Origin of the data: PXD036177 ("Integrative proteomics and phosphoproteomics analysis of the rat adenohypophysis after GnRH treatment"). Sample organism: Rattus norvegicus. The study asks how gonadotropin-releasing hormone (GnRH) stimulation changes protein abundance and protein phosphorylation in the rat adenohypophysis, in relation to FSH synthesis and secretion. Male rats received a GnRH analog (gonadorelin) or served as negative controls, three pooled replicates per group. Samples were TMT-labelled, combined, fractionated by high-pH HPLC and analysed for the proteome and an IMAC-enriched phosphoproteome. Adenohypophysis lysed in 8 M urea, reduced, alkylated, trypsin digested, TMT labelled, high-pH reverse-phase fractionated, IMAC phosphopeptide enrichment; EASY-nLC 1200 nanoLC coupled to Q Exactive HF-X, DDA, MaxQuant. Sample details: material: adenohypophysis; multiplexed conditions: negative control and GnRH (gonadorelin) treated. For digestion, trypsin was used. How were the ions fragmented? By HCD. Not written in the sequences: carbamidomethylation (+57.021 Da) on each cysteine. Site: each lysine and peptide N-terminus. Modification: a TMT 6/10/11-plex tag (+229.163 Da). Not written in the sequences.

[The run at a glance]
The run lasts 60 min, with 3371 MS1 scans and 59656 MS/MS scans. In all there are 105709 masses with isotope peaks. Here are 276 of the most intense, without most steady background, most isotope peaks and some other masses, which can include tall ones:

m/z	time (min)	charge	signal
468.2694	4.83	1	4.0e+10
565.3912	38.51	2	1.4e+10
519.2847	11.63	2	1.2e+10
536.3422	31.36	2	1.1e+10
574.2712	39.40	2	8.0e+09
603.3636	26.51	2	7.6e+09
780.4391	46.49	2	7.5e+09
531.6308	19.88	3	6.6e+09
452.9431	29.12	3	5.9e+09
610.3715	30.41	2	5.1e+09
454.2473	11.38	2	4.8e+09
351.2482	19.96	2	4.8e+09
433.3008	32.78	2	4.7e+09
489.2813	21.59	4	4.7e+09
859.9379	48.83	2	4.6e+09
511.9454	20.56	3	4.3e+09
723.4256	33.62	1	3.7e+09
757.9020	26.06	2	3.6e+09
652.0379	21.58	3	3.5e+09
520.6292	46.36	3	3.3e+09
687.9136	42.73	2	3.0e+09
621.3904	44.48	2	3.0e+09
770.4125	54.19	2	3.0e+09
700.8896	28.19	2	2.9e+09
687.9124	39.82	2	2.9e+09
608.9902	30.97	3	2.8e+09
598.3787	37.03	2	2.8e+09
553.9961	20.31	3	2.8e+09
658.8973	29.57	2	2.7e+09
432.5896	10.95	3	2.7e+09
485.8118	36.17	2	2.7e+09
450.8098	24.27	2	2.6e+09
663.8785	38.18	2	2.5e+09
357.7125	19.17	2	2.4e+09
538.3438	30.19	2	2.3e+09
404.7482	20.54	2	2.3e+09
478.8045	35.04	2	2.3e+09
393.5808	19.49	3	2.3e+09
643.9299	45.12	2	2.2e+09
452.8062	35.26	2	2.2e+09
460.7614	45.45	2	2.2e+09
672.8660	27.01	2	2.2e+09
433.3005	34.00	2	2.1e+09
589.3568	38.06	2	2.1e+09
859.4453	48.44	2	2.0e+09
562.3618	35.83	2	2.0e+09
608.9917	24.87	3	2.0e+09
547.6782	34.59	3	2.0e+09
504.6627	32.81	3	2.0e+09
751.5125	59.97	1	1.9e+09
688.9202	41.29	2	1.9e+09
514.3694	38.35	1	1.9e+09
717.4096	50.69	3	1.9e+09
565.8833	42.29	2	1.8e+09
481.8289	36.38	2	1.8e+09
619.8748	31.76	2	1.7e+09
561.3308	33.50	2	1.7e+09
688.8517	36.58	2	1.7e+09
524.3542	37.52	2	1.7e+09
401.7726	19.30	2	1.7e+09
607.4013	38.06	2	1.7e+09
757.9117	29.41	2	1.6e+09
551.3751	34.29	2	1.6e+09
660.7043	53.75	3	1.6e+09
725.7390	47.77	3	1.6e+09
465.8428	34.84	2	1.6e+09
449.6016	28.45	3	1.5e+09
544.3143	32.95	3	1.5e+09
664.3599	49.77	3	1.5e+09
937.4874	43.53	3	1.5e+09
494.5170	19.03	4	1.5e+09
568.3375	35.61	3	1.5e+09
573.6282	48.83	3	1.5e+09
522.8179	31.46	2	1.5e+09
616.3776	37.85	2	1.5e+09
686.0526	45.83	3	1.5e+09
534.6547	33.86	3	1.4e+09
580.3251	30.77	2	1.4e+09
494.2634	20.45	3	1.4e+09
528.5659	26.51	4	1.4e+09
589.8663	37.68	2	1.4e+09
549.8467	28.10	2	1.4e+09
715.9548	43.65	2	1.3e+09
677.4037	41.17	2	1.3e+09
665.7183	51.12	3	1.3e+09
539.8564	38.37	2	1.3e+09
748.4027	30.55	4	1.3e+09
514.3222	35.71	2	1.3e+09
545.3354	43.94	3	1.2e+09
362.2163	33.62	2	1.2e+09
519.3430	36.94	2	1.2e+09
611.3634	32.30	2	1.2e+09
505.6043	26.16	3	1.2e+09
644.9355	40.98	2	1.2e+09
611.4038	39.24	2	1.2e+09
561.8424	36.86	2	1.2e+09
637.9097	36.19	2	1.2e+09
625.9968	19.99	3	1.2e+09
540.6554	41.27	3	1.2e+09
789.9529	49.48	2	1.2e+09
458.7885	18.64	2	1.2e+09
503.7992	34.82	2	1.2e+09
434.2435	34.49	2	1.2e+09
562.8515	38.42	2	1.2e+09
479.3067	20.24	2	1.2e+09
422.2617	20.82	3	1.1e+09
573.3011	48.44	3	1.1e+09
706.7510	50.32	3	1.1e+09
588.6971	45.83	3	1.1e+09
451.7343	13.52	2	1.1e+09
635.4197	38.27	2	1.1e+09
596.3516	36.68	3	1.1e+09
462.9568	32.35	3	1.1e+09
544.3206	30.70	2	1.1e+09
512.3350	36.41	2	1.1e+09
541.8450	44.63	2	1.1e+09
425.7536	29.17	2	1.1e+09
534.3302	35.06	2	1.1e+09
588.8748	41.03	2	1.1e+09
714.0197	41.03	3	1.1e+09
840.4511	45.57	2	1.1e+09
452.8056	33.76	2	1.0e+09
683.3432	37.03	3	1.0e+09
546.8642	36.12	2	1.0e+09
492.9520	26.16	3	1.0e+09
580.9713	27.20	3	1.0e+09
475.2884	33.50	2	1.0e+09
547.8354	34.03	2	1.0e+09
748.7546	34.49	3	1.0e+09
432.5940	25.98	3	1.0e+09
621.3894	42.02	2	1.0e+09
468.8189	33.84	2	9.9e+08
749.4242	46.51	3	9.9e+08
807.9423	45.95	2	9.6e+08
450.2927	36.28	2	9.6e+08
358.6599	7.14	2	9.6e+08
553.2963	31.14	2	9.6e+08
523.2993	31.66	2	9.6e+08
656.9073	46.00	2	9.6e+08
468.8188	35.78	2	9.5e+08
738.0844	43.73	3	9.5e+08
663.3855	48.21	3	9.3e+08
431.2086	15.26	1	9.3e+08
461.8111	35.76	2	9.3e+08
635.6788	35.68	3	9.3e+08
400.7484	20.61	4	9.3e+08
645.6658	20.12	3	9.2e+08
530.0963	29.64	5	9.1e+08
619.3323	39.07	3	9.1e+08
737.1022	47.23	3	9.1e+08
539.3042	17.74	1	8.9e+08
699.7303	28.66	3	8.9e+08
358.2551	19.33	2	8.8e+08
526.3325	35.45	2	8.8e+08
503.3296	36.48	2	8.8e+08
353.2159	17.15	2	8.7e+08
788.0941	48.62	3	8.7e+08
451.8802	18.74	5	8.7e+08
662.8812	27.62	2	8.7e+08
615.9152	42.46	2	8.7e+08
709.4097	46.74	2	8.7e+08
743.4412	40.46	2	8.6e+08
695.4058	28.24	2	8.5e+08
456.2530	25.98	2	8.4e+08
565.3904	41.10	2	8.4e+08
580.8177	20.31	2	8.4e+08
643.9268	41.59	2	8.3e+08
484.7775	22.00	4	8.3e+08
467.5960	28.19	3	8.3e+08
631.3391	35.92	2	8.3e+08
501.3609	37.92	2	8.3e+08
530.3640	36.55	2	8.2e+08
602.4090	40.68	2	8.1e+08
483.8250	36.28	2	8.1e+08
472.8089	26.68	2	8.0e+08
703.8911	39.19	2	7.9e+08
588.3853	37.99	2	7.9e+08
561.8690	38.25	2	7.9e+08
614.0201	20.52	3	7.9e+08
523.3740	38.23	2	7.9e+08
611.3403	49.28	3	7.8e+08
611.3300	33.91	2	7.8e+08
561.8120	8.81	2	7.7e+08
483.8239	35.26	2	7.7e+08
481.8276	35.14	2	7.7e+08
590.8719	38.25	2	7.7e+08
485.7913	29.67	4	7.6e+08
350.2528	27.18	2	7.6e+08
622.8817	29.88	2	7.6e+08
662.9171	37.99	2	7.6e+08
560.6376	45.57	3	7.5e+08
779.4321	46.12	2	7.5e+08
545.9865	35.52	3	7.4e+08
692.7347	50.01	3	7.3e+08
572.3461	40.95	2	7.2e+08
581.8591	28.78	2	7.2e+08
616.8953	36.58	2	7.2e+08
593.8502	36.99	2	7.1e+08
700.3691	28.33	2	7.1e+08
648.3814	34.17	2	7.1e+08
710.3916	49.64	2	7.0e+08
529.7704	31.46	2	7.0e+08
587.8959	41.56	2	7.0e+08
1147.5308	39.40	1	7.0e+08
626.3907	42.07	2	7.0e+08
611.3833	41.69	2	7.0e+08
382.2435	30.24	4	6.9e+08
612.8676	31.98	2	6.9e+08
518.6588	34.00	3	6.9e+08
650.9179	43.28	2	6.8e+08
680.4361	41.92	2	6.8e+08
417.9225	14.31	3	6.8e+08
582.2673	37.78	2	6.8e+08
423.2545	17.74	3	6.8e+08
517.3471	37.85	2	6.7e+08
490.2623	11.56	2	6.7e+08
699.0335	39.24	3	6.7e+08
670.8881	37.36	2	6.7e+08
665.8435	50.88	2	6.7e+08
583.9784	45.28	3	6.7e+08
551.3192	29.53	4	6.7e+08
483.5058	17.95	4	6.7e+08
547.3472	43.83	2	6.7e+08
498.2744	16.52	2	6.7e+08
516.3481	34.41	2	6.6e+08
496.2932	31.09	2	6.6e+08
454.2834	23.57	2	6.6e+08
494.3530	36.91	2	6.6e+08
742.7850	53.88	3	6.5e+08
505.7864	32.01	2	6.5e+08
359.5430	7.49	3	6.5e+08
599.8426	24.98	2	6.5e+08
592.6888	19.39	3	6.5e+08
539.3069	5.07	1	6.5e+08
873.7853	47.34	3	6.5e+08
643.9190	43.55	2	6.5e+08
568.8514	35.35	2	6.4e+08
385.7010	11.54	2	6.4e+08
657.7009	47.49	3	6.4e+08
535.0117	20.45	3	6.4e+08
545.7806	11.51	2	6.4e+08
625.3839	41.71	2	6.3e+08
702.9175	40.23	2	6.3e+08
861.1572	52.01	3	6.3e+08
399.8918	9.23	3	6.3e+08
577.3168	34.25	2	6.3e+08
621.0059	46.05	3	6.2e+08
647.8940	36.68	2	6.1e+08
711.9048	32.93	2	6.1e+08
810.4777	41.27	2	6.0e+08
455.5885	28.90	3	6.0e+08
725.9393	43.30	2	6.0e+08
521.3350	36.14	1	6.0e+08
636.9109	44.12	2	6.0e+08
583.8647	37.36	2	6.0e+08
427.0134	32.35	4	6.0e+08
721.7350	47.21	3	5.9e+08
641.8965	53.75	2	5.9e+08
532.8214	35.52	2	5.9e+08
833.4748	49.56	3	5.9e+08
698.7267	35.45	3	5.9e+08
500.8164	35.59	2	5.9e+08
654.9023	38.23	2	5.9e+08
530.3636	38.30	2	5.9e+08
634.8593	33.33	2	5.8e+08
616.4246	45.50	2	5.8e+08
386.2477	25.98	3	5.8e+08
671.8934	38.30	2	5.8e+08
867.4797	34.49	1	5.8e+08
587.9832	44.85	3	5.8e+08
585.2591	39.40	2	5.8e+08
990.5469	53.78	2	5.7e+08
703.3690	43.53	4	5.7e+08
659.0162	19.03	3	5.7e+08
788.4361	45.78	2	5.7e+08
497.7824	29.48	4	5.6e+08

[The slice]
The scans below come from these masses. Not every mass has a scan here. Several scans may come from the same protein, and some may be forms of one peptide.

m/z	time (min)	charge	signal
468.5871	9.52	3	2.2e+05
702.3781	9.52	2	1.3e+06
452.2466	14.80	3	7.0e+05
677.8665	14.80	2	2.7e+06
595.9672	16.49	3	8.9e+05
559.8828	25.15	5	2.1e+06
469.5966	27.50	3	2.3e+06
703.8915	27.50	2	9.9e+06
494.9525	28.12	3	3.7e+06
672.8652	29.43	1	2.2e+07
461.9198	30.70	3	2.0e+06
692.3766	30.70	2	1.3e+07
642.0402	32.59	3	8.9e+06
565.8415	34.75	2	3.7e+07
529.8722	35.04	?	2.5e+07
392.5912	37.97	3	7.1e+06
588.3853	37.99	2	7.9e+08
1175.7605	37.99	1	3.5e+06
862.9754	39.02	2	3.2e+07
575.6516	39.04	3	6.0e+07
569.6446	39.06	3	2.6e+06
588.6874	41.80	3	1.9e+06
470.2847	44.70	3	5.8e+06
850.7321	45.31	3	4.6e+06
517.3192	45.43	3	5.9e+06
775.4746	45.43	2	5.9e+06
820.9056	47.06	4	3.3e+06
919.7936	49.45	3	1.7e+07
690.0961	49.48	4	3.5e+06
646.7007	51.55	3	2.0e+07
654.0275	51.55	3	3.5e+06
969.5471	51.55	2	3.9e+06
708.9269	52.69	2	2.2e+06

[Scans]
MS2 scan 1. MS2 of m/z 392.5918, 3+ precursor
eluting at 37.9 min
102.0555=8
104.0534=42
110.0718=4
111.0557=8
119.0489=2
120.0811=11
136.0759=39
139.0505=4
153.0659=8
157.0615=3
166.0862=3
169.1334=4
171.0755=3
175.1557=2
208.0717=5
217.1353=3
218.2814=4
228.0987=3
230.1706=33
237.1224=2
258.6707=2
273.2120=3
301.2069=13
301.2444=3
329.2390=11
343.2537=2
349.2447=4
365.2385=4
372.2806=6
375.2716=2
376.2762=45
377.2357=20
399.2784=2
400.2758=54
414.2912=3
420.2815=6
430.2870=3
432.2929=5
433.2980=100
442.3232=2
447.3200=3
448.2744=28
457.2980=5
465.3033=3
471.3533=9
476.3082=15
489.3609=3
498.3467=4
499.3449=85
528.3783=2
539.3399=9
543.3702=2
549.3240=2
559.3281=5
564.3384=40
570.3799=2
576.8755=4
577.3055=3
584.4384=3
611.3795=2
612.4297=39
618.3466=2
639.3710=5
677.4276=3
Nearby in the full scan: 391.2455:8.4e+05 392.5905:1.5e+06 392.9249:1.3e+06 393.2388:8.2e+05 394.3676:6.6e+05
Labelled peaks: 376.2762 y1+ +K; 433.2980 y2+ +G; 564.3384 y3+ +M; 677.4276 y4+ +L; 301.2069 b1+ +A; 400.2758 b2+ +V; 499.3449 b3+ +V; 612.4297 b4+ +L; 273.2120 a1+; 372.2806 a2+; 471.3533 a3+; 584.4384 a4+; 104.0534 imm(M); 230.1706 whole tag
Peptide: AVVLMGK (confidence 0.99)
Source protein: Large ribosomal subunit protein uL10 (Rplp0, P19945)

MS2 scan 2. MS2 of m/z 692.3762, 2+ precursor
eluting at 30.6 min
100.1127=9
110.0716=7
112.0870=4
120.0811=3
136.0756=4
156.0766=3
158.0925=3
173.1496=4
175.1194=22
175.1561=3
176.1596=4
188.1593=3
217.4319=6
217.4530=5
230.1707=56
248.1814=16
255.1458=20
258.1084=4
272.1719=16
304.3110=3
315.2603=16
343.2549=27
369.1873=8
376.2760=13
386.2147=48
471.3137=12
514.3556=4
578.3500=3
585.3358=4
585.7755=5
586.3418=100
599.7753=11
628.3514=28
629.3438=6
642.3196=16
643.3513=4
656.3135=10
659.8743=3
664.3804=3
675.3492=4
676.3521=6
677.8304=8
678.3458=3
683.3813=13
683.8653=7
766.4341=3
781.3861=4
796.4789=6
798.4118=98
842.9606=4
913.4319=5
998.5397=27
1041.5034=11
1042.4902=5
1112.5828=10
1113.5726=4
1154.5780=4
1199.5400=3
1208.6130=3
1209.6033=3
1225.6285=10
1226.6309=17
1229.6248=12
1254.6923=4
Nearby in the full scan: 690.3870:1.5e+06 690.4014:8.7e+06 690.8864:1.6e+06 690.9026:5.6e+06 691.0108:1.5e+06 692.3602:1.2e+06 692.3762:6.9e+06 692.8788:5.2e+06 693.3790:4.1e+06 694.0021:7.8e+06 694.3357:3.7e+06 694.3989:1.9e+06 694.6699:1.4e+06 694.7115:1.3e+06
Labelled peaks: 175.1194 y1+ +R; 272.1719 y2+ +P; 386.2147 y3+ +N; 798.4118 y7+; 913.4319 y8+ +D; 1041.5034 y9+ +Q; 343.2549 b1+ +I; 471.3137 b2+ +Q; 586.3418 b3+ +D; 796.4789 b5+ +PL; 998.5397 b7+ +SD; 1112.5828 b8+ +N; 158.0925 y1-NH3+; 255.1458 y2-NH3+; 369.1873 y3-NH3+; 781.3861 y7-NH3+; 315.2603 a1+; 683.8653 precursor-NH3++; 112.0870 imm(R-NH3); 230.1707 whole tag
Peptide: IQDPLSDNPR (confidence 0.99)
Source protein: Serum paraoxonase/lactonase 3 (Pon3, Q68FP2)

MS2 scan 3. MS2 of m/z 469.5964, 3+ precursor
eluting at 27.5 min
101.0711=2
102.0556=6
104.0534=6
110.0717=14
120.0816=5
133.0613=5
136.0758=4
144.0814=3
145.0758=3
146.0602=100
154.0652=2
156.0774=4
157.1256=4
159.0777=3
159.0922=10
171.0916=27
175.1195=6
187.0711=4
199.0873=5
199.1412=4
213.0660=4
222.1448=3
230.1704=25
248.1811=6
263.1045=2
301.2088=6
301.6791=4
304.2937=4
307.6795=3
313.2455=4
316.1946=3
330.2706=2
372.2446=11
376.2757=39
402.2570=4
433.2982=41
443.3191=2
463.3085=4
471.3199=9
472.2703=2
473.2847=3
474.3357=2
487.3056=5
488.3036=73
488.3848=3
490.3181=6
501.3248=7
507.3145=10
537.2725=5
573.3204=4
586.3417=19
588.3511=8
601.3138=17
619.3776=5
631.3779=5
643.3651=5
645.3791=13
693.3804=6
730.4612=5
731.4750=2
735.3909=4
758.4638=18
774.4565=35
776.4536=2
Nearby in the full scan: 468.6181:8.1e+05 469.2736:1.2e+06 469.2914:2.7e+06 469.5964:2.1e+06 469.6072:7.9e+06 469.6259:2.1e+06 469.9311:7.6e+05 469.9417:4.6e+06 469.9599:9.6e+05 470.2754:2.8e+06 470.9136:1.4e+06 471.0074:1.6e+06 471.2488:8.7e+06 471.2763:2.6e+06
Labelled peaks: 376.2757 y1+ +K; 507.3145 y2+ +M; 693.3804 y4+ +GE; 472.2703 b3+ +NAG; 601.3138 b4+ +E; 573.3204 a4+; 102.0556 imm(E); 104.0534 imm(M); 230.1704 whole tag
Peptide: NAGEIGEMK (confidence 0.90)
Source protein: Isoform 2 of Y-box-binding protein 3 (Ybx3, Q62764-2)

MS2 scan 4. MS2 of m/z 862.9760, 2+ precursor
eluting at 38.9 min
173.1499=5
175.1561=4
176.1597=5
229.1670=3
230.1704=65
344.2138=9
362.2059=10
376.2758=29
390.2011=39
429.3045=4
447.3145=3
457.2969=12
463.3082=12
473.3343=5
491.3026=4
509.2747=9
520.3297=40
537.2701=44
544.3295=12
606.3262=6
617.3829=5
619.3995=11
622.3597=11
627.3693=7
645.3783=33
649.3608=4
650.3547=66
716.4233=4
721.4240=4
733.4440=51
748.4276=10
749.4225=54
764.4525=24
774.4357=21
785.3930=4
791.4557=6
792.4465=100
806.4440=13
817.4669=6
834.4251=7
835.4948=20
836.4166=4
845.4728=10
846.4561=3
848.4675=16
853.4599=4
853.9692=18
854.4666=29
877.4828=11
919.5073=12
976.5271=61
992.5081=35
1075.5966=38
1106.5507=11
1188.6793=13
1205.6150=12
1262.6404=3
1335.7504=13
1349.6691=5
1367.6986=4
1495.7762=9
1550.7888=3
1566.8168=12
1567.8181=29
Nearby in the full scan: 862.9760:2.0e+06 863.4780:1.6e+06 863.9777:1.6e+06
Labelled peaks: 376.2758 y1+ +K; 463.3082 y2+ +S; 520.3297 y3+ +G; 619.3995 y4+ +V; 733.4440 y5+ +N; 848.4675 y6+ +D; 919.5073 y7+ +A; 976.5271 y8+ +G; 1075.5966 y9+ +V; 1188.6793 y10+ +I; 1335.7504 y11+ +F; 390.2011 b1+ +C; 537.2701 b2+ +F; 650.3547 b3+ +I; 749.4225 b4+ +V; 806.4440 b5+ +G; 877.4828 b6+ +A; 992.5081 b7+ +D; 1106.5507 b8+ +N; 1205.6150 b9+ +V; 1262.6404 b10+ +G; 1349.6691 b11+ +S; 362.2059 a1+; 509.2747 a2+; 622.3597 a3+; 721.4240 a4+; 853.9692 precursor-H2O++; 854.4666 precursor-NH3++; 230.1704 whole tag
Peptide: CFIVGADNVGSK (confidence 0.99)
Source protein: Large ribosomal subunit protein uL10 (Rplp0, P19945)

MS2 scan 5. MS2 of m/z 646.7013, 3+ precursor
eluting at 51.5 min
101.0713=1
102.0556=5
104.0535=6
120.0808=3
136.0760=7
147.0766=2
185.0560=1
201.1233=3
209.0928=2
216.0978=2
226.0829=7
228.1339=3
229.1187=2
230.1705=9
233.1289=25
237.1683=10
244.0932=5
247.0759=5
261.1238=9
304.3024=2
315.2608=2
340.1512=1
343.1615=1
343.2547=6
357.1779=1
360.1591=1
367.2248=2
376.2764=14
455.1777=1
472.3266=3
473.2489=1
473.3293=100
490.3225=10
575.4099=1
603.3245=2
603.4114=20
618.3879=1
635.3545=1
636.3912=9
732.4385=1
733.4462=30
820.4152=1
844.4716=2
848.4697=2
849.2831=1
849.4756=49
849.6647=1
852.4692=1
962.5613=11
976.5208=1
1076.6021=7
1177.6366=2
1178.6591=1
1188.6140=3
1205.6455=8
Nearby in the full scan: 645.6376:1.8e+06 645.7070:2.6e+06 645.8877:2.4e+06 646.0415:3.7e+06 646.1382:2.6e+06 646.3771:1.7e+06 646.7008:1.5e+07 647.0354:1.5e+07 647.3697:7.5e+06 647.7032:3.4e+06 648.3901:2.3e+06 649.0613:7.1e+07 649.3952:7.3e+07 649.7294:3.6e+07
Labelled peaks: 376.2764 y1+ +K; 473.3293 y2+ +P; 237.1683 y2++; 636.3912 y3+ +Y; 733.4462 y4+ +P; 367.2248 y4++; 343.2547 b1+ +I; 490.3225 b2+ +F; 603.4114 b3+ +L; 849.4756 b5+ +MD; 962.5613 b6+ +L; 1076.6021 b7+ +N; 1205.6455 b8+ +E; 844.4716 y5-H2O+; 1188.6140 b8-NH3+; 315.2608 a1+; 575.4099 a3+; 201.1233 internal DL-CO; 216.0978 internal NE-CO; 226.0829 internal NE-H2O; 228.1339 internal LN; 229.1187 internal DL; 233.1289 internal PY-CO; 244.0932 internal NE; 247.0759 internal MD; 261.1238 internal PY; 343.1615 internal DLN; 357.1779 internal LNE; 360.1591 internal LMD; 102.0556 imm(E); 104.0535 imm(M); 120.0808 imm(F); 136.0760 imm(Y); 230.1705 whole tag
Peptide: IFLMDLNEPYPK (confidence 0.99)
Source protein: Serum paraoxonase/lactonase 3 (Pon3, Q68FP2)

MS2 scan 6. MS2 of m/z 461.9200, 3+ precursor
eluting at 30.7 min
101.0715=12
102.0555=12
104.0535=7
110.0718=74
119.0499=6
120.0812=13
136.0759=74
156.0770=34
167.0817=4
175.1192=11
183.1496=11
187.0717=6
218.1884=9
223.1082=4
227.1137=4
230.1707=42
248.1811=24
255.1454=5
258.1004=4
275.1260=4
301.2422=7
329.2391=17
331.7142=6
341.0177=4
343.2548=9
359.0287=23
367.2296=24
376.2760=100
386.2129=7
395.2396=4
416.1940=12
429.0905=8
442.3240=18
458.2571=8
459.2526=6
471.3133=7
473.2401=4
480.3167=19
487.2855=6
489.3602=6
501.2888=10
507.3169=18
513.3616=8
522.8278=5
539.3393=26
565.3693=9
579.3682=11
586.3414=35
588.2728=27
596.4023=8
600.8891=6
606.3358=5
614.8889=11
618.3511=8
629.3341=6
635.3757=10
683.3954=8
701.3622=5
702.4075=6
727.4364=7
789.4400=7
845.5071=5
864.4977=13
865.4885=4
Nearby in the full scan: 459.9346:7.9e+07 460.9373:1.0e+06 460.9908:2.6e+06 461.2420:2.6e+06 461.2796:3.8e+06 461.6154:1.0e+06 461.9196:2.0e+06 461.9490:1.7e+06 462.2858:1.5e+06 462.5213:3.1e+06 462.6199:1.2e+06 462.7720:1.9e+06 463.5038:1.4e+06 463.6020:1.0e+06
Same neutral mass as scan 2, at another charge and at about the same time. Shared peaks include that scan's b1+, b2+, b3+, y1+ and y3+.
Labelled peaks: 175.1192 y1+ +R; 386.2129 y3+ +NP; 588.2728 y5+ +SD; 701.3622 y6+ +L; 343.2548 b1+ +I; 471.3133 b2+ +Q; 586.3414 b3+ +D; 683.3954 b4+ +P; 255.1454 y2-NH3+; 865.4885 b6-H2O+; 101.0715 imm(Q); 230.1707 whole tag
Peptide: IQDPLSDNPR (confidence 0.90)
Source protein: Serum paraoxonase/lactonase 3 (Pon3, Q68FP2)

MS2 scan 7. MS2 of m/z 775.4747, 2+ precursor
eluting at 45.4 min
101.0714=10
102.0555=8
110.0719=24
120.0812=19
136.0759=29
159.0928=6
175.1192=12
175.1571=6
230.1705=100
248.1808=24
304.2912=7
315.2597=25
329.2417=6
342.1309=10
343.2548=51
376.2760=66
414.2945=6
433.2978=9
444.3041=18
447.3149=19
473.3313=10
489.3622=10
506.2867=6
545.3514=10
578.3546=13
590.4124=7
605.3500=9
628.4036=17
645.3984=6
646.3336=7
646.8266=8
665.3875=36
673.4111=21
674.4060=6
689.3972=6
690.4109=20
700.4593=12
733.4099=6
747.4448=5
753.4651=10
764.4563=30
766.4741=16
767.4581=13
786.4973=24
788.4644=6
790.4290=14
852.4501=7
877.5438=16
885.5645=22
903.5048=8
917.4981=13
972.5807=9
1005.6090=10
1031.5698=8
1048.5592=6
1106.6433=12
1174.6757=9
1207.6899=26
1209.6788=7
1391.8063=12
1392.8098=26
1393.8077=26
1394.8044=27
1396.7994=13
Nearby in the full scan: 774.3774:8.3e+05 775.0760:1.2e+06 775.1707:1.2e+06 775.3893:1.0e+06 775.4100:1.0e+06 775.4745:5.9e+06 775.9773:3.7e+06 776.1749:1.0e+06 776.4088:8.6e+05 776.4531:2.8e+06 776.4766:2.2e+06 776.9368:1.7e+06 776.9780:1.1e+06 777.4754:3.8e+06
Labelled peaks: 376.2760 y1+ +K; 447.3149 y2+ +A; 578.3546 y3+ +M; 665.3875 y4+ +S; 764.4563 y5+ +V; 877.5438 y6+ +L; 1005.6090 y7+ +Q; 1106.6433 y8+ +T; 1207.6899 y9+ +T; 343.2548 b1+ +I; 444.3041 b2+ +T; 545.3514 b3+ +T; 673.4111 b4+ +Q; 786.4973 b5+ +L; 885.5645 b6+ +V; 1174.6757 b9+ +SMA; 315.2597 a1+; 766.4741 precursor-H2O++; 101.0714 imm(Q); 230.1705 whole tag
Peptide: ITTQLVSMAK (confidence 0.99)
Source protein: DOP1 leucine zipper like protein B (Dop1b, A0ABK0LFK5)

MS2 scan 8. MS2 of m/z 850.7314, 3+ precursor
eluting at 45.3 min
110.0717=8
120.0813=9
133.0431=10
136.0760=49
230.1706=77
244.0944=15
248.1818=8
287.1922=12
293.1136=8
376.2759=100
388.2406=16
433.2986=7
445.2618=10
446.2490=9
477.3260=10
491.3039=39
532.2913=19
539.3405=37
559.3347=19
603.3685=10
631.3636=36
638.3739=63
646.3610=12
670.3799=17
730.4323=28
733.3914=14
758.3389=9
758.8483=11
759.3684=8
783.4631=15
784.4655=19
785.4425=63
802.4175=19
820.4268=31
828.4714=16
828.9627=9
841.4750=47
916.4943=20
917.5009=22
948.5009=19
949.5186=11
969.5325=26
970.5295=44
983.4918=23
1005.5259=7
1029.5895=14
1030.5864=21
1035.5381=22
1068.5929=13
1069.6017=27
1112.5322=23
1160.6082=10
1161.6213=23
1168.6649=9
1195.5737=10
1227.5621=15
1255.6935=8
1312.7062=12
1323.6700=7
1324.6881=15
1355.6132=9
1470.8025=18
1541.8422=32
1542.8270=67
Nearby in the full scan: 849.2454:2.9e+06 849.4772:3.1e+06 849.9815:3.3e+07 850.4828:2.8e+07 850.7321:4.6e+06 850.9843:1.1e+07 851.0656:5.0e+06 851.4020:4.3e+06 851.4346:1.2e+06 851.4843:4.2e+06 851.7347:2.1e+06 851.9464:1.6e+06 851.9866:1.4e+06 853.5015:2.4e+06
Labelled peaks: 376.2759 y1+ +K; 491.3039 y2+ +D; 638.3739 y3+ +F; 785.4425 y4+ +F; 948.5009 y5+ +Y; 1035.5381 y6+ +S; 1195.5737 y7+ +C; 446.2490 b2+ +SE; 559.3347 b3+ +I; 646.3610 b4+ +S; 733.3914 b5+ +S; 820.4268 b6+ +S; 983.4918 b7+ +Y; 1112.5322 b8+ +E; 1227.5621 b9+ +D; 1355.6132 b10+ +Q; 802.4175 b6-H2O+; 120.0813 imm(F); 133.0431 imm(C(cam)); 136.0760 imm(Y); 230.1706 whole tag
Peptide: SEISSSYEDQCSYFFDK (confidence 0.99)
Source protein: DOP1 leucine zipper like protein B (Dop1b, A0ABK0LFK5)
Likely also present: GTGSVVGELMYK, charge 2, m/z 849.98; its peaks: 388.2406 b2+; 445.2618 b3+; 532.2913 b4+; 539.3405 y2+; 631.3636 b5+; 670.3799 y3+; 730.4323 b6+; 783.4631 y4+; 916.4943 b8+; 969.5325 y6+; 1068.5929 y7+

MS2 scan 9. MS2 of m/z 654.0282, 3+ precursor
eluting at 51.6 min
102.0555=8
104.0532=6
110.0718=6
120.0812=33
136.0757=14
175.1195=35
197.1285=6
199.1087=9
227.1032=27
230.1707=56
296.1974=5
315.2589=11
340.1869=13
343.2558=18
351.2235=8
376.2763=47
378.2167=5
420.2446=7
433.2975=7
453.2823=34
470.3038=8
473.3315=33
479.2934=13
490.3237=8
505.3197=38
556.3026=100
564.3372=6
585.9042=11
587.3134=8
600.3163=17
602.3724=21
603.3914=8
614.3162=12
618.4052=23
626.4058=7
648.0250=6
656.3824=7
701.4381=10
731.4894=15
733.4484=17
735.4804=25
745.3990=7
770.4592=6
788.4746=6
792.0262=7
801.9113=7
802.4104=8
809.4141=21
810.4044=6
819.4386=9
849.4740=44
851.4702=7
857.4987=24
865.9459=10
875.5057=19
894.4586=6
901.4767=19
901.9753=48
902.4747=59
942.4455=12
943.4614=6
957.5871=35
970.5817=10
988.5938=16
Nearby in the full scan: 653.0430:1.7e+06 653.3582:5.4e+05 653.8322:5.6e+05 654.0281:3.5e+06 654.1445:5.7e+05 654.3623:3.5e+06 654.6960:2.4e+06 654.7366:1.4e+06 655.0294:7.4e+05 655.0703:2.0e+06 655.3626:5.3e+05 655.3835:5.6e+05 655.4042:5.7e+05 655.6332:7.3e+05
Against scan 5, this peptide measures about 21.98 Da heavier. Shared peaks include scan 5's b1+, b2+, b5+, y1+, y2+ and y4+.
Labelled peaks: 376.2763 y1+ +K; 473.3315 y2+ +P; 733.4484 y4+ +PY; 556.3026 y7++ +LNE[+21.9819]; 809.4141 y11++; 343.2558 b1+ +I; 490.3237 b2+ +F; 849.4740 b5+ +LMD; 315.2589 a1+; 648.0250 precursor-H2O+++; 104.0532 imm(M); 120.0812 imm(F); 136.0757 imm(Y); 230.1707 whole tag
Peptide: IFLMDLNEPYPK with a sodium ion in place of a proton (+21.982 Da); the site is not settled (confidence 0.90)
Source protein: Serum paraoxonase/lactonase 3 (Pon3, Q68FP2)

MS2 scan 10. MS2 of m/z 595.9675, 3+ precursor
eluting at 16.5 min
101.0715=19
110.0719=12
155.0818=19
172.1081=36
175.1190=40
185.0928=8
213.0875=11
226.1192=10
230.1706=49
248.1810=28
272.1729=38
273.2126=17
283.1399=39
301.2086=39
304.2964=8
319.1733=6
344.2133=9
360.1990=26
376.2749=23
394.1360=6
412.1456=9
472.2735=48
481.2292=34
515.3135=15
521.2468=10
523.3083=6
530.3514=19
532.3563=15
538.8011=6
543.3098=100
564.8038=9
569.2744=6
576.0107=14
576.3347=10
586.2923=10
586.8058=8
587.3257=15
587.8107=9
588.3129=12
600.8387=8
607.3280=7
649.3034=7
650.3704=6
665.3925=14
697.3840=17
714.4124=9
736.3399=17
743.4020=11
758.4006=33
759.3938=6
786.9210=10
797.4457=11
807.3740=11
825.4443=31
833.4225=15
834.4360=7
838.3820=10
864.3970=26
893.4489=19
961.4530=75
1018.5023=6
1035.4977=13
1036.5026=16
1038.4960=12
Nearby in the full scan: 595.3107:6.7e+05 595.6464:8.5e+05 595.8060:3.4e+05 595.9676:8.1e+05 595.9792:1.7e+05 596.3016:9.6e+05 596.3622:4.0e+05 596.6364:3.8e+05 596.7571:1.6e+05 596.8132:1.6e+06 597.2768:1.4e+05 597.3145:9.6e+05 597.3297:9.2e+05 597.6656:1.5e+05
Labelled peaks: 175.1190 y1+ +R; 319.1733 y3+ +GS; 521.2468 y4+ +W[+15.9949]; 649.3034 y5+ +Q; 736.3399 y6+ +S; 807.3740 y7+ +A; 864.3970 y8+ +G; 961.4530 y9+ +P; 481.2292 y9++; 344.2133 b1+ +N; 472.2735 b2+ +Q; 543.3098 b3+ +A; 697.3840 b5+ +PG; 825.4443 b6+ +Q; 515.3135 a3+; 797.4457 a6+; 893.4489 precursor++; 226.1192 internal APG; 283.1399 internal PGQ; 101.0715 imm(Q); 230.1706 whole tag
Peptide: NQAPGQPGASQW[+15.9949]GSR (confidence 0.90)
Source protein: DAZ associated protein 1 (Dazap1, A0A8I6ANV1)

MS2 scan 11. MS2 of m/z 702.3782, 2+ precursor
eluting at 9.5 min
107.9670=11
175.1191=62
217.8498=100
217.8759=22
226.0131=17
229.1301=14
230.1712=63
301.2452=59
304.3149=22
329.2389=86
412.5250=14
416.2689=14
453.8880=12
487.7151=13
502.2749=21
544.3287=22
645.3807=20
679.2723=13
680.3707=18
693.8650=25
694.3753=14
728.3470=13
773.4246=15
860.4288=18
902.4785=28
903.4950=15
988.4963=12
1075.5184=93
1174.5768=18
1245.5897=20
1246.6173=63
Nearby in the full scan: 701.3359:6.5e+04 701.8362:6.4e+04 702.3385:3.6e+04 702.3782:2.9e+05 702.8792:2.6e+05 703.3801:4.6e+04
Labelled peaks: 175.1191 y1+ +R; 502.2749 y4+ +QQA; 860.4288 y7+ +TQE; 988.4963 y8+ +Q; 1075.5184 y9+ +S; 329.2389 b1+ +V; 416.2689 b2+ +S; 544.3287 b3+ +Q; 645.3807 b4+ +T; 773.4246 b5+ +Q; 902.4785 b6+ +E; 229.1301 y2-NH3+; 301.2452 a1+; 693.8650 precursor-NH3++; 230.1712 whole tag
Peptide: VSQTQEQQAR (confidence 0.99)
Source protein: Bone marrow stromal antigen 2 (Bst2, Q811A2)

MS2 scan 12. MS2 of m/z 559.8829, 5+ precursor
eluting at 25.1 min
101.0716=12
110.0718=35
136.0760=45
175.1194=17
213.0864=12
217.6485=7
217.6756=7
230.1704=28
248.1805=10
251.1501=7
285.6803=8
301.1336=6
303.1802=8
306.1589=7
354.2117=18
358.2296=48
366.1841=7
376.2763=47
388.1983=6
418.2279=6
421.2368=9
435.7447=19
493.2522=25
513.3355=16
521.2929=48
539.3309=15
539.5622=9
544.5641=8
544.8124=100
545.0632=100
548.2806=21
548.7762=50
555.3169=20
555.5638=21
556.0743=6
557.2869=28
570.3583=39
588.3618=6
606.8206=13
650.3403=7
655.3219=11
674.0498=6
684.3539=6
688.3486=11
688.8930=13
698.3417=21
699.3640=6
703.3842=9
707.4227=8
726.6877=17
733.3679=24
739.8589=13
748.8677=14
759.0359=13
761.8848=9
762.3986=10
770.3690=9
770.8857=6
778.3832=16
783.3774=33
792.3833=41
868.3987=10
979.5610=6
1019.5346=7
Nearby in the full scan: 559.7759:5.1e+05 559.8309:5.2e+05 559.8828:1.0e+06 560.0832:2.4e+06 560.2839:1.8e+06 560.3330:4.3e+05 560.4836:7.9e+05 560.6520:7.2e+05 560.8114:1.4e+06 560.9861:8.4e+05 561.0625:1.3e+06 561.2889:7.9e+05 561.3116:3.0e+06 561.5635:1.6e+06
Labelled peaks: 376.2763 y1+ +K; 513.3355 y2+ +H; 570.3583 y3+ +G; 285.6803 y3++; 707.4227 y4+ +H; 354.2117 y4++; 435.7447 y5++ +Y; 493.2522 y6++ +D; 557.2869 y7++ +Q; 606.8206 y8++ +V; 650.3403 y9++ +S; 655.3219 y14+++; 688.3486 y15+++ +V; 726.6877 y16+++ +D; 759.0359 y17+++ +P; 358.2296 b1+ +Q; 521.2929 b2+ +Y; 733.3679 b4+ +PD; 698.3417 b9++; 748.8677 b10++ +T; 792.3833 b11++ +S; 548.2806 y7-H2O++; 548.7762 y7-NH3++; 739.8589 b10-H2O++; 783.3774 b11-H2O++; 213.0864 internal PD; 101.0716 imm(Q); 110.0718 imm(H); 136.0760 imm(Y); 230.1704 whole tag
Peptide: QYPDVYRDETSVQDYHGHK (confidence 0.99)
Source protein: Prolyl endopeptidase (Prep, O70196)

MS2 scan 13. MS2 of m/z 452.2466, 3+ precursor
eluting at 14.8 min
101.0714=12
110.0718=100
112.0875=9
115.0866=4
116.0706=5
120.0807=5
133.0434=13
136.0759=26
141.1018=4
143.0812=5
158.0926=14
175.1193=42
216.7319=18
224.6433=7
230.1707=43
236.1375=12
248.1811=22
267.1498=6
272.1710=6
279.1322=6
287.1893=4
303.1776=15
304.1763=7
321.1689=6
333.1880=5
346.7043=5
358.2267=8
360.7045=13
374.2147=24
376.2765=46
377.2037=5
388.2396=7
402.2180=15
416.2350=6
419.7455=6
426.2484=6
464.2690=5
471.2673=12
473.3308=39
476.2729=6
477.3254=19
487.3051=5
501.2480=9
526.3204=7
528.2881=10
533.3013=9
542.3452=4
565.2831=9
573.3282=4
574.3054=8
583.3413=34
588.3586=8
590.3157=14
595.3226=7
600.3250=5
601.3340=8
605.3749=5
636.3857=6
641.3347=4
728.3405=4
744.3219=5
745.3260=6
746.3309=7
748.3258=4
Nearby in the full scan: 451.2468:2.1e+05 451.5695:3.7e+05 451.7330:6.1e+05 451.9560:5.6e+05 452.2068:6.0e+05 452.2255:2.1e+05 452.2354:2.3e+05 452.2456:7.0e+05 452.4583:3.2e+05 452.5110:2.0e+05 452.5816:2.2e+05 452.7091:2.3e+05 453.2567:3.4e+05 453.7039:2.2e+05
Labelled peaks: 376.2765 y1+ +K; 477.3254 y2+ +T; 605.3749 y3+ +Q; 377.2037 b1+ +M[+15.9949]; 476.2729 b2+ +V; 533.3013 b3+ +G; 590.3157 b4+ +G; 588.3586 y3-NH3+; 526.3204 b4-CH4SO+; 101.0714 imm(Q); 133.0434 imm(C(cam)); 230.1707 whole tag
Peptide: M[+15.9949]VGGCQTK (confidence 0.90)
Source protein: Leucine rich repeat containing 47 (Lrrc47, F1LT49)

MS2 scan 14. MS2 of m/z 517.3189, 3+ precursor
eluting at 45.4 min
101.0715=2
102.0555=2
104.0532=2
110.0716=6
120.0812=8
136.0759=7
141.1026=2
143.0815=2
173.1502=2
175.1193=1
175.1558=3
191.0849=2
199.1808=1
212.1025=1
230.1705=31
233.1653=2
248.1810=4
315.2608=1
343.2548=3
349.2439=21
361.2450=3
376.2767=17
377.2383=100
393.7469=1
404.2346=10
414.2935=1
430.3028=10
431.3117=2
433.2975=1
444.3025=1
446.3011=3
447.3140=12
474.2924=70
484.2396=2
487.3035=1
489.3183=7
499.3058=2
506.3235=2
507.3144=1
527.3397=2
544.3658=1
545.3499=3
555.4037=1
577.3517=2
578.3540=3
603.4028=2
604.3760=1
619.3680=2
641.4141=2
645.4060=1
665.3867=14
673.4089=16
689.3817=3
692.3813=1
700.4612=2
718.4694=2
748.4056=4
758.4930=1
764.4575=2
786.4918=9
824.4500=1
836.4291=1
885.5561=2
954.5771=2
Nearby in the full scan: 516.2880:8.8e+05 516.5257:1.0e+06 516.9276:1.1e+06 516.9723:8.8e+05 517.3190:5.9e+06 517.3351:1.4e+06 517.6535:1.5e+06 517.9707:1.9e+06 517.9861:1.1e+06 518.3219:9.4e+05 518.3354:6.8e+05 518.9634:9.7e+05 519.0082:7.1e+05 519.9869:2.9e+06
Same neutral mass as scan 7, in a different charge state and at about the same time. The peaks in common include that scan's b4+, b5+, b6+, y1+, y2+, y3+, y4+ and y5+.
Labelled peaks: 376.2767 y1+ +K; 447.3140 y2+ +A; 578.3540 y3+ +M; 665.3867 y4+ +S; 764.4575 y5+ +V; 343.2548 b1+ +I; 444.3025 b2+ +T; 545.3499 b3+ +T; 673.4089 b4+ +Q; 786.4918 b5+ +L; 885.5561 b6+ +V; 527.3397 b3-H2O+; 954.5771 b7-H2O+; 315.2608 a1+; 758.4930 a5+; 101.0715 imm(Q); 104.0532 imm(M); 230.1705 whole tag
Peptide: ITTQLVSMAK (confidence 0.99)
Source protein: DOP1 leucine zipper like protein B (Dop1b, A0ABK0LFK5)

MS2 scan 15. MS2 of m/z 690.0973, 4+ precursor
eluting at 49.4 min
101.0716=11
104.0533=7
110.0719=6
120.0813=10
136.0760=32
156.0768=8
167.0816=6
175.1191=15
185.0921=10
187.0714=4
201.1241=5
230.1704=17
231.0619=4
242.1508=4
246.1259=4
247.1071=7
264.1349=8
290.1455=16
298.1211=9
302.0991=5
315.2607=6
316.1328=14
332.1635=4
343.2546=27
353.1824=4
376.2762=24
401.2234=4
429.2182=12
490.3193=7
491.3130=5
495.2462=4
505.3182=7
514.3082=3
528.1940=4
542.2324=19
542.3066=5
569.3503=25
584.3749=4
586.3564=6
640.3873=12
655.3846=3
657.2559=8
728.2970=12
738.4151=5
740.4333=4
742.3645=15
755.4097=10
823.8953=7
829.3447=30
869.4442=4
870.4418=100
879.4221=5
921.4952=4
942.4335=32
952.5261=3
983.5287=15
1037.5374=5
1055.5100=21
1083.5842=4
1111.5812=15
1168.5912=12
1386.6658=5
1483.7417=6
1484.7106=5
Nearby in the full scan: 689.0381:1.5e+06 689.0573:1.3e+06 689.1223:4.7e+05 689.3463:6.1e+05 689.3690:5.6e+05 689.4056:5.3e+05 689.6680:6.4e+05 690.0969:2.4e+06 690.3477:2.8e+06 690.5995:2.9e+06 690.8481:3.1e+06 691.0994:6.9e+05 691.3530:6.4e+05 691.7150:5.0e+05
Labelled peaks: 175.1191 y1+ +R; 290.1455 y2+ +D; 542.2324 y4+ +HD; 657.2559 y5+ +D; 728.2970 y6+ +A; 829.3447 y7+ +T; 942.4335 y8+ +L; 1055.5100 y9+ +L; 1168.5912 y10+ +L; 1386.6658 y12+ +SM; 742.3645 y13++ +P; 495.2462 y13+++; 823.8953 y14++ +Y; 343.2546 b1+ +L; 569.3503 b3+ +PE; 640.3873 b4+ +A; 755.4097 b5+ +D; 870.4418 b6+ +D; 983.5287 b7+ +I; 1111.5812 b8+ +Q; 879.4221 y15-NH3++; 315.2607 a1+; 1083.5842 a8+; 167.0816 internal PS-H2O; 185.0921 internal PS; 187.0714 internal AD; 231.0619 internal DD; 242.1508 internal IQ; 298.1211 internal PSM-H2O; 302.0991 internal ADD; 316.1328 internal PSM; 332.1635 internal SML; 429.2182 internal PSML; 528.1940 internal PEADD; 655.3846 internal PSMLLL; 101.0716 imm(Q); 104.0533 imm(M); 110.0719 imm(H); 136.0760 imm(Y); 230.1704 whole tag
Peptide: LPEADDIQYPSMLLLTADHDDR (confidence 0.99)
Source protein: Prolyl endopeptidase (Prep, O70196)

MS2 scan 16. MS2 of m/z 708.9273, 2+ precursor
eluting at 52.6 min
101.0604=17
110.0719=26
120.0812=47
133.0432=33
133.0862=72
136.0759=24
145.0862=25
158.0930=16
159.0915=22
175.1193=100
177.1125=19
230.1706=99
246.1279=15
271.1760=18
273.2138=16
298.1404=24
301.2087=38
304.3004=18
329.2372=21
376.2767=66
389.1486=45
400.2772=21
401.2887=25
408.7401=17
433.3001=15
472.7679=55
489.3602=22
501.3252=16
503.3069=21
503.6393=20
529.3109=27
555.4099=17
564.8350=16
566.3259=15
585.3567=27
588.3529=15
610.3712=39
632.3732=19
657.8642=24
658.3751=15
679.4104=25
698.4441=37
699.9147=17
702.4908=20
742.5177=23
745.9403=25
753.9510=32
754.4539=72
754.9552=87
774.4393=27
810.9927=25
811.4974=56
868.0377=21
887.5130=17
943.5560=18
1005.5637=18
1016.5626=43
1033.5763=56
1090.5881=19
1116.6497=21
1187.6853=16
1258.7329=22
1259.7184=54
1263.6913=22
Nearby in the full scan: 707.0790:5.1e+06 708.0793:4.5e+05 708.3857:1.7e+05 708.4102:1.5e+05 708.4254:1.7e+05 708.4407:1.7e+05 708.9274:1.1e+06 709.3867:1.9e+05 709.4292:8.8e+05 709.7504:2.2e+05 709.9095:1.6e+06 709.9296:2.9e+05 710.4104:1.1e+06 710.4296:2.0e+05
Labelled peaks: 175.1193 y1+ +R; 401.2887 y3+ +IL; 1116.6497 y9+; 301.2087 b1+ +A; 400.2772 b2+ +V; 501.3252 b3+ +T; 588.3529 b4+ +S; 774.4393 b5+ +W; 887.5130 b6+ +L; 1016.5626 b7+ +E; 158.0930 y1-NH3+; 271.1760 y2-NH3+; 273.2138 a1+; 699.9147 precursor-H2O++; 159.0915 imm(W); 230.1706 whole tag
Peptide: AVTSWLEILR (confidence 0.99)
Source protein: Protein DPCD (Dpcd, Q6AYM4)

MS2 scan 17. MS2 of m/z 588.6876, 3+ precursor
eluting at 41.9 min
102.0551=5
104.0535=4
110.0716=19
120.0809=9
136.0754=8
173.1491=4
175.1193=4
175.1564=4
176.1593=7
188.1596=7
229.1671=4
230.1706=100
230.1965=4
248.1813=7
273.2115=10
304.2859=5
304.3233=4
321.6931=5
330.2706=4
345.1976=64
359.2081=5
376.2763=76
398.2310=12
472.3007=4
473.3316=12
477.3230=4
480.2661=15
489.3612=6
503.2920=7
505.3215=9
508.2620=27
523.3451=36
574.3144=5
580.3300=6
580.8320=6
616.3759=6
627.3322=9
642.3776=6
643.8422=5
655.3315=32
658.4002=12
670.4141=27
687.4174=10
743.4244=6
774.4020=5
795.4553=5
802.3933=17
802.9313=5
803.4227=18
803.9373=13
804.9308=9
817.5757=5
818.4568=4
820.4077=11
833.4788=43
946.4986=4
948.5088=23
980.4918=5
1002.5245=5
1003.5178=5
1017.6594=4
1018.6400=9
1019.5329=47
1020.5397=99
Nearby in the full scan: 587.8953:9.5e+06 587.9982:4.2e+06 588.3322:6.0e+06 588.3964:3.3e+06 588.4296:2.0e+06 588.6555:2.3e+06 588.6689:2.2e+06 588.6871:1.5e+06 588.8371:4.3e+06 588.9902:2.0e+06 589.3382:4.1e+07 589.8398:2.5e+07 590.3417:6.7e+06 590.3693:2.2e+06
Labelled peaks: 376.2763 y1+ +K; 505.3215 y2+ +E; 642.3776 y3+ +H; 321.6931 y3++; 743.4244 y4+ +T; 658.4002 b4+; 795.4553 b5+ +H; 398.2310 b5++; 102.0551 imm(E); 110.0716 imm(H); 230.1706 whole tag
Peptide: SIIDHLLTHEK (confidence 0.99)
Source protein: DOP1 leucine zipper like protein B (Dop1b, A0ABK0LFK5)

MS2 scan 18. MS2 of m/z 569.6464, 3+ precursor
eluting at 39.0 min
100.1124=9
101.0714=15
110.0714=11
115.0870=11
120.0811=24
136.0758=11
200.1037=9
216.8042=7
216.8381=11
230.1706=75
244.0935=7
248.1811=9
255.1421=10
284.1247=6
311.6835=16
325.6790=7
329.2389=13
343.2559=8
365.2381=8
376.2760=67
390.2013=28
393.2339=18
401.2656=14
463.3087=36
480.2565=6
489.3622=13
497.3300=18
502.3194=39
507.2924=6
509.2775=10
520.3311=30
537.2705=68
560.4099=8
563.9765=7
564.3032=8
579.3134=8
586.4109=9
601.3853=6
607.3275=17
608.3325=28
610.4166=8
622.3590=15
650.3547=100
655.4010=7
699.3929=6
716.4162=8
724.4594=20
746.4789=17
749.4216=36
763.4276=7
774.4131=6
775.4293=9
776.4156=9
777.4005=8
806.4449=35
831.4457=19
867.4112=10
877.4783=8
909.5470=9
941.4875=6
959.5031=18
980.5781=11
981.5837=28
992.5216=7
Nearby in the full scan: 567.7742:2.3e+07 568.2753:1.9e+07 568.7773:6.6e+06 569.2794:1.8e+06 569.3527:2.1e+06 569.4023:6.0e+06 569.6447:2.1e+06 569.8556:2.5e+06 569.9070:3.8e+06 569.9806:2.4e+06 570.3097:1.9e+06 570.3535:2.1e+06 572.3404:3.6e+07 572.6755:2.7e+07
Labelled peaks: no ion series assigned
Peptide: unknown

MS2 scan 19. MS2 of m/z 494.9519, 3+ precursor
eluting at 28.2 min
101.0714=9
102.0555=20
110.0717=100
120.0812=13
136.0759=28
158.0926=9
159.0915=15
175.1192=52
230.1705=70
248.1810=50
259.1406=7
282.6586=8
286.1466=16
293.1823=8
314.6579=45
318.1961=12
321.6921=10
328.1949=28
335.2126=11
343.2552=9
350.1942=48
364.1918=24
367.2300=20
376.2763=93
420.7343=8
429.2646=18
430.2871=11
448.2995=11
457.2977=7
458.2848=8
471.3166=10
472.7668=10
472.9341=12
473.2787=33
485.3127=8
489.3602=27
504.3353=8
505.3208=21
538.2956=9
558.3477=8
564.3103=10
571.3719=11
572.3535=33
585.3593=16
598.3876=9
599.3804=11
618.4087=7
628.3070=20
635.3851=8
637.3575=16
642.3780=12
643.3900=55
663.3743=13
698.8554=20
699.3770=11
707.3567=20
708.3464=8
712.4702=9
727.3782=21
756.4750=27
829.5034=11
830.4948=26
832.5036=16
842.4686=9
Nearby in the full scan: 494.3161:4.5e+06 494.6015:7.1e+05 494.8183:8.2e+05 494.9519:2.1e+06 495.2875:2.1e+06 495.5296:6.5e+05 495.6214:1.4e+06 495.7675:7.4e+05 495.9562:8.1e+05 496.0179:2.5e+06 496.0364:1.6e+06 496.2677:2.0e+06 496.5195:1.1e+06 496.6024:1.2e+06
Labelled peaks: 175.1192 y1+ +R; 473.2787 y4+ +ANI; 572.3535 y5+ +V; 643.3900 y6+ +A; 756.4750 y7+ +L; 367.2300 b1+ +H; 286.1466 b3++ +M[+15.9949]G; 628.3070 b4+ +G; 314.6579 b4++; 727.3782 b5+ +V; 364.1918 b5++; 420.7343 b6++ +L; 158.0926 y1-NH3+; 564.3103 b4-CH4SO+; 663.3743 b5-CH4SO+; 699.3770 a5+; 110.0717 imm(H); 230.1705 whole tag
Peptide: HM[+15.9949]GGVLAVANIR (confidence 0.99)
Source protein: Prolyl endopeptidase (Prep, O70196)

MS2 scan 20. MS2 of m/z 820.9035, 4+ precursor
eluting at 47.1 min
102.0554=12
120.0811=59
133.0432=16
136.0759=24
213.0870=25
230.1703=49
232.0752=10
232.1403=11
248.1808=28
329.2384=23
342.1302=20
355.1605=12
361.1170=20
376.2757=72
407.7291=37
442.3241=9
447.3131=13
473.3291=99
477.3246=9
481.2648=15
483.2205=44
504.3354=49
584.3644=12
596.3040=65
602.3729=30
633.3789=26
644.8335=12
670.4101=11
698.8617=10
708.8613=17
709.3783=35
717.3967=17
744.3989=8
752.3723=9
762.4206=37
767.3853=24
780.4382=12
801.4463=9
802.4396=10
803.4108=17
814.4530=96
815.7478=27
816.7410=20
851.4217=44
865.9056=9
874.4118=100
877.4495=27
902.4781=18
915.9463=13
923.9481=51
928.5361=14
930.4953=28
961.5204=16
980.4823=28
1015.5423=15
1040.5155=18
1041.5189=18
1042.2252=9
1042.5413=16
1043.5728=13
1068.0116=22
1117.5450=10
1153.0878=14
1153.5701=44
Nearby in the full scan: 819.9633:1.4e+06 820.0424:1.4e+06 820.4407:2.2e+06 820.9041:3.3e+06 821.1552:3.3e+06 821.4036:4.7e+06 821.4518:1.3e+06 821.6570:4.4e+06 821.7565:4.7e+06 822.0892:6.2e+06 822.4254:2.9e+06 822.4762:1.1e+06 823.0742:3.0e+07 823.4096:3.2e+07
Labelled peaks: 376.2757 y1+ +K; 473.3291 y2+ +P; 602.3729 y3+ +E; 717.3967 y4+ +D; 814.4530 y5+ +P; 407.7291 y5++; 961.5204 y6+ +F; 481.2648 y6++; 767.3853 y11++; 803.4108 b4+; 902.4781 b5+ +V; 644.8335 b9++; 708.8613 b10++ +Q; 752.3723 b11++ +S; 874.4118 b13++ +ED; 923.9481 b14++ +V; 980.4823 b15++ +L; 584.3644 y3-H2O+; 865.9056 b13-NH3++; 213.0870 internal PD; 232.0752 internal CA; 342.1302 internal PDE; 361.1170 internal CAE; 102.0554 imm(E); 120.0811 imm(F); 133.0432 imm(C(cam)); 136.0759 imm(Y); 230.1703 whole tag
Peptide: LCYHVLGTDQSEDVLCAEFPDEPK (confidence 0.99)
Source protein: Prolyl endopeptidase (Prep, O70196)

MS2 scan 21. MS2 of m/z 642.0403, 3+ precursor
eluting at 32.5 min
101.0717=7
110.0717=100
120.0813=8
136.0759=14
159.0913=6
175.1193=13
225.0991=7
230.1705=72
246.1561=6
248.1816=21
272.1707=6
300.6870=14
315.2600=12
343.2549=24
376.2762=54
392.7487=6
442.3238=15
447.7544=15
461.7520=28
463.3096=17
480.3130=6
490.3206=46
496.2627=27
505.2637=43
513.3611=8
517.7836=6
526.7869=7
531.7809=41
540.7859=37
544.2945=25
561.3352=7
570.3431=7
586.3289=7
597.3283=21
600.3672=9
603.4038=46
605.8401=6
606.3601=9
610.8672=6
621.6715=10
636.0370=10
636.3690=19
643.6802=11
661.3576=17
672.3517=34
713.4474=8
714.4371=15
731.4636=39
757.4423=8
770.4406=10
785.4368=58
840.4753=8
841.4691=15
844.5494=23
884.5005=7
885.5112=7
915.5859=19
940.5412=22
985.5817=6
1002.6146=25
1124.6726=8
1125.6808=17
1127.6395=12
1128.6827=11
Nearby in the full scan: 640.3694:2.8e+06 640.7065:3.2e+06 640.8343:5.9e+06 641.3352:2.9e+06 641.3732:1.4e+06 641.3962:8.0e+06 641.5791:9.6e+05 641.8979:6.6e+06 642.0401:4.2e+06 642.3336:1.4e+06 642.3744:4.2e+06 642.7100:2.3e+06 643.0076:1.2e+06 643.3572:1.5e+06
Labelled peaks: 376.2762 y1+ +K; 490.3206 y2+ +N; 603.4038 y3+ +L; 731.4636 y4+ +Q; 844.5494 y5+ +L; 915.5859 y6+ +A; 1002.6146 y7+ +S; 570.3431 y8++ +H; 544.2945 b3+ +AQD; 672.3517 b4+ +Q; 785.4368 b5+ +L; 461.7520 b6++ +H; 505.2637 b7++ +S; 540.7859 b8++ +A; 597.3283 b9++ +L; 661.3576 b10++ +Q; 713.4474 y4-H2O+; 714.4371 y4-NH3+; 985.5817 y7-NH3+; 561.3352 y8-H2O++; 496.2627 b7-H2O++; 531.7809 b8-H2O++; 757.4423 a5+; 636.0370 precursor-H2O+++; 636.3690 precursor-NH3+++; 225.0991 internal HS; 101.0717 imm(Q); 110.0717 imm(H); 230.1705 whole tag
Peptide: AQDQLHSALQLNK (confidence 0.99)
Source protein: BBSome complex member BBS4 (Bbs4, A0A8I6AHB5)

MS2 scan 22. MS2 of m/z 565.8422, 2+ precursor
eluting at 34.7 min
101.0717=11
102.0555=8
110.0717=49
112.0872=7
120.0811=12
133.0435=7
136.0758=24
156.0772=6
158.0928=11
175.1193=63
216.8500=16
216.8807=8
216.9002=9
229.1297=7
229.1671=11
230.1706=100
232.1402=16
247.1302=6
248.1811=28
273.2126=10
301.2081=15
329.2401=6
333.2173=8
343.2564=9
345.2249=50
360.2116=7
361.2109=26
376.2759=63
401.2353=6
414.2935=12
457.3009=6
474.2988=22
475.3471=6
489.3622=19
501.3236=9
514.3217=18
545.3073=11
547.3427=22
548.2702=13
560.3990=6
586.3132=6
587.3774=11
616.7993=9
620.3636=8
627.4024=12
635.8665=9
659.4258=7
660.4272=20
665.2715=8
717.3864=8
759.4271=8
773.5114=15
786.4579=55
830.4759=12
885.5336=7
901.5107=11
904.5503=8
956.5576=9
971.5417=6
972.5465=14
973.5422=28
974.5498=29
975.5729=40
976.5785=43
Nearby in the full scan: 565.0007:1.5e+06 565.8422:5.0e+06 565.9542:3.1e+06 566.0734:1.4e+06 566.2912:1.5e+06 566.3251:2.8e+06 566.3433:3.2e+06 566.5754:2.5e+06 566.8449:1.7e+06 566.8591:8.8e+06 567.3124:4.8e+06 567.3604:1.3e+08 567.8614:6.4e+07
Labelled peaks: 175.1193 y1+ +R; 345.2249 y3+ +VA; 717.3864 y7+; 830.4759 y8+ +L; 301.2081 b1+ +A; 414.2935 b2+ +L; 501.3236 b3+ +S; 786.4579 b6+ +LGD; 885.5336 b7+ +V; 956.5576 b8+ +A; 158.0928 y1-NH3+; 229.1297 y2-NH3+; 273.2126 a1+; 112.0872 imm(R-NH3); 230.1706 whole tag
Peptide: ALSLGDVAR (confidence 0.99)
Source protein: DOP1 leucine zipper like protein B (Dop1b, A0ABK0LFK5)

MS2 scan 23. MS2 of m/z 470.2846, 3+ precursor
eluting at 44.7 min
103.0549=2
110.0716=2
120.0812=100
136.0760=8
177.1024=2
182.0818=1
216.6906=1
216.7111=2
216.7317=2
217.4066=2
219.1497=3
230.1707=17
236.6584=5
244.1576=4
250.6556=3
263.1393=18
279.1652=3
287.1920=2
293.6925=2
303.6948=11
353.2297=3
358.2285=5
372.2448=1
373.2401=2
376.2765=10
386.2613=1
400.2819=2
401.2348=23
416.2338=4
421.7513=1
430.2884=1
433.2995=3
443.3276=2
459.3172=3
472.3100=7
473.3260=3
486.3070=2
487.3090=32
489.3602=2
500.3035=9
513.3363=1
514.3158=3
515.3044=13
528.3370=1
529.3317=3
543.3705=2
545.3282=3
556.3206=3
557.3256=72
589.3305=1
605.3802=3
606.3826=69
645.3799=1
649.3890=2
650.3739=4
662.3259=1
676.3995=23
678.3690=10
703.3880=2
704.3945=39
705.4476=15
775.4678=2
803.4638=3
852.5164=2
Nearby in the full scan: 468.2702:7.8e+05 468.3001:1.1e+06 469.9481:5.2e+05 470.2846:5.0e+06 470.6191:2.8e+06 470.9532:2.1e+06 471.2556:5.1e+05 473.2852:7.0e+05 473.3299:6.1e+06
Labelled peaks: 376.2765 y1+ +K; 459.3172 y2+ +T[-18.0106]; 606.3826 y3+ +F; 303.6948 y3++; 705.4476 y4+ +V; 353.2297 y4++; 852.5164 y5+ +F; 287.1920 b1+ +G; 401.2348 b2+ +N; 500.3035 b3+ +V; 557.3256 b4+ +G; 704.3945 b5+ +F; 803.4638 b6+ +V; 373.2401 a2+; 472.3100 a3+; 529.3317 a4+; 676.3995 a5+; 775.4678 a6+; 120.0812 imm(F); 230.1707 whole tag
Peptide: GNVGFVFT[-18.0106]K (confidence 0.90)
Source protein: Large ribosomal subunit protein uL10 (Rplp0, P19945)

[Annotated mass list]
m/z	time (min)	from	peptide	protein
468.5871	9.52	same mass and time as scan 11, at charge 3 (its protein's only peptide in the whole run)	VSQTQEQQAR	Bst2 (rests on one peptide)
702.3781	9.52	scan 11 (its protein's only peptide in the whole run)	VSQTQEQQAR	Bst2 (rests on one peptide)
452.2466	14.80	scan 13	M[+15.9949]VGGCQTK	Lrrc47
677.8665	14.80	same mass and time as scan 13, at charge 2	M[+15.9949]VGGCQTK	Lrrc47
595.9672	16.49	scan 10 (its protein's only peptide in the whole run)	NQAPGQPGASQW[+15.9949]GSR	Dazap1 (rests on one peptide)
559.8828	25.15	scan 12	QYPDVYRDETSVQDYHGHK	Prep
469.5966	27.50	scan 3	NAGEIGEMK	Ybx3
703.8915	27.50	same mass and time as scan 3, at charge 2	NAGEIGEMK	Ybx3
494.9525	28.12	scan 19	HM[+15.9949]GGVLAVANIR	Prep
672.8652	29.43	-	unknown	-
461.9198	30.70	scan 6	IQDPLSDNPR	Pon3
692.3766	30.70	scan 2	IQDPLSDNPR	Pon3
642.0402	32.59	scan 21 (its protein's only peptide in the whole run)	AQDQLHSALQLNK	Bbs4 (rests on one peptide)
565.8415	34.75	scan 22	ALSLGDVAR	Dop1b
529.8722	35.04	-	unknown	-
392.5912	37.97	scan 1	AVVLMGK	Rplp0
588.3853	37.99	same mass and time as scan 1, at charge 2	AVVLMGK	Rplp0
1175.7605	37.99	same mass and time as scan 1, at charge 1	AVVLMGK	Rplp0
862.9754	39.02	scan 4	CFIVGADNVGSK	Rplp0
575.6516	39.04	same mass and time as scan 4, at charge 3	CFIVGADNVGSK	Rplp0
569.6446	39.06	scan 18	unknown	-
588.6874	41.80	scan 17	SIIDHLLTHEK	Dop1b
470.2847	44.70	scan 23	GNVGFVFT[-18.0106]K	Rplp0
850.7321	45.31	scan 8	SEISSSYEDQCSYFFDK	Dop1b
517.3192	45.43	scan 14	ITTQLVSMAK	Dop1b
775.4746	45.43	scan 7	ITTQLVSMAK	Dop1b
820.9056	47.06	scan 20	LCYHVLGTDQSEDVLCAEFPDEPK	Prep
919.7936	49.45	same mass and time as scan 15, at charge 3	LPEADDIQYPSMLLLTADHDDR	Prep
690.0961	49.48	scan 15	LPEADDIQYPSMLLLTADHDDR	Prep
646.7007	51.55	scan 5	IFLMDLNEPYPK	Pon3
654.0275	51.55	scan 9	IFLMDLNEPYPK plus a sodium ion in place of a proton (+21.982 Da), site not determined	Pon3
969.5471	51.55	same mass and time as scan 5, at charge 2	IFLMDLNEPYPK	Pon3
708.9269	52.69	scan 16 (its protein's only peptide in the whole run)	AVTSWLEILR	Dpcd (rests on one peptide)

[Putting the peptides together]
- Scans 1, 4 and 23: 3 peptides of Large ribosomal subunit protein uL10 (Rplp0, P19945). These scans cover residues 27-38, 51-57 and 84-92 of its 317 residues.
- Scans 2, 5, 6 and 9: 2 peptides of Serum paraoxonase/lactonase 3 (Pon3, Q68FP2). These scans cover residues 85-96 and 306-315 of its 354 residues.
- Scans 7, 8, 14, 17 and 22: 4 peptides of DOP1 leucine zipper like protein B (Dop1b, A0ABK0LFK5). These scans cover residues 314-330, 983-991, 1352-1361 and 2002-2012 of its 2306 residues.
- Scans 12, 15, 19 and 20: 4 peptides of Prolyl endopeptidase (Prep, O70196). These scans cover residues 5-23, 210-233, 494-505 and 622-643 of its 710 residues.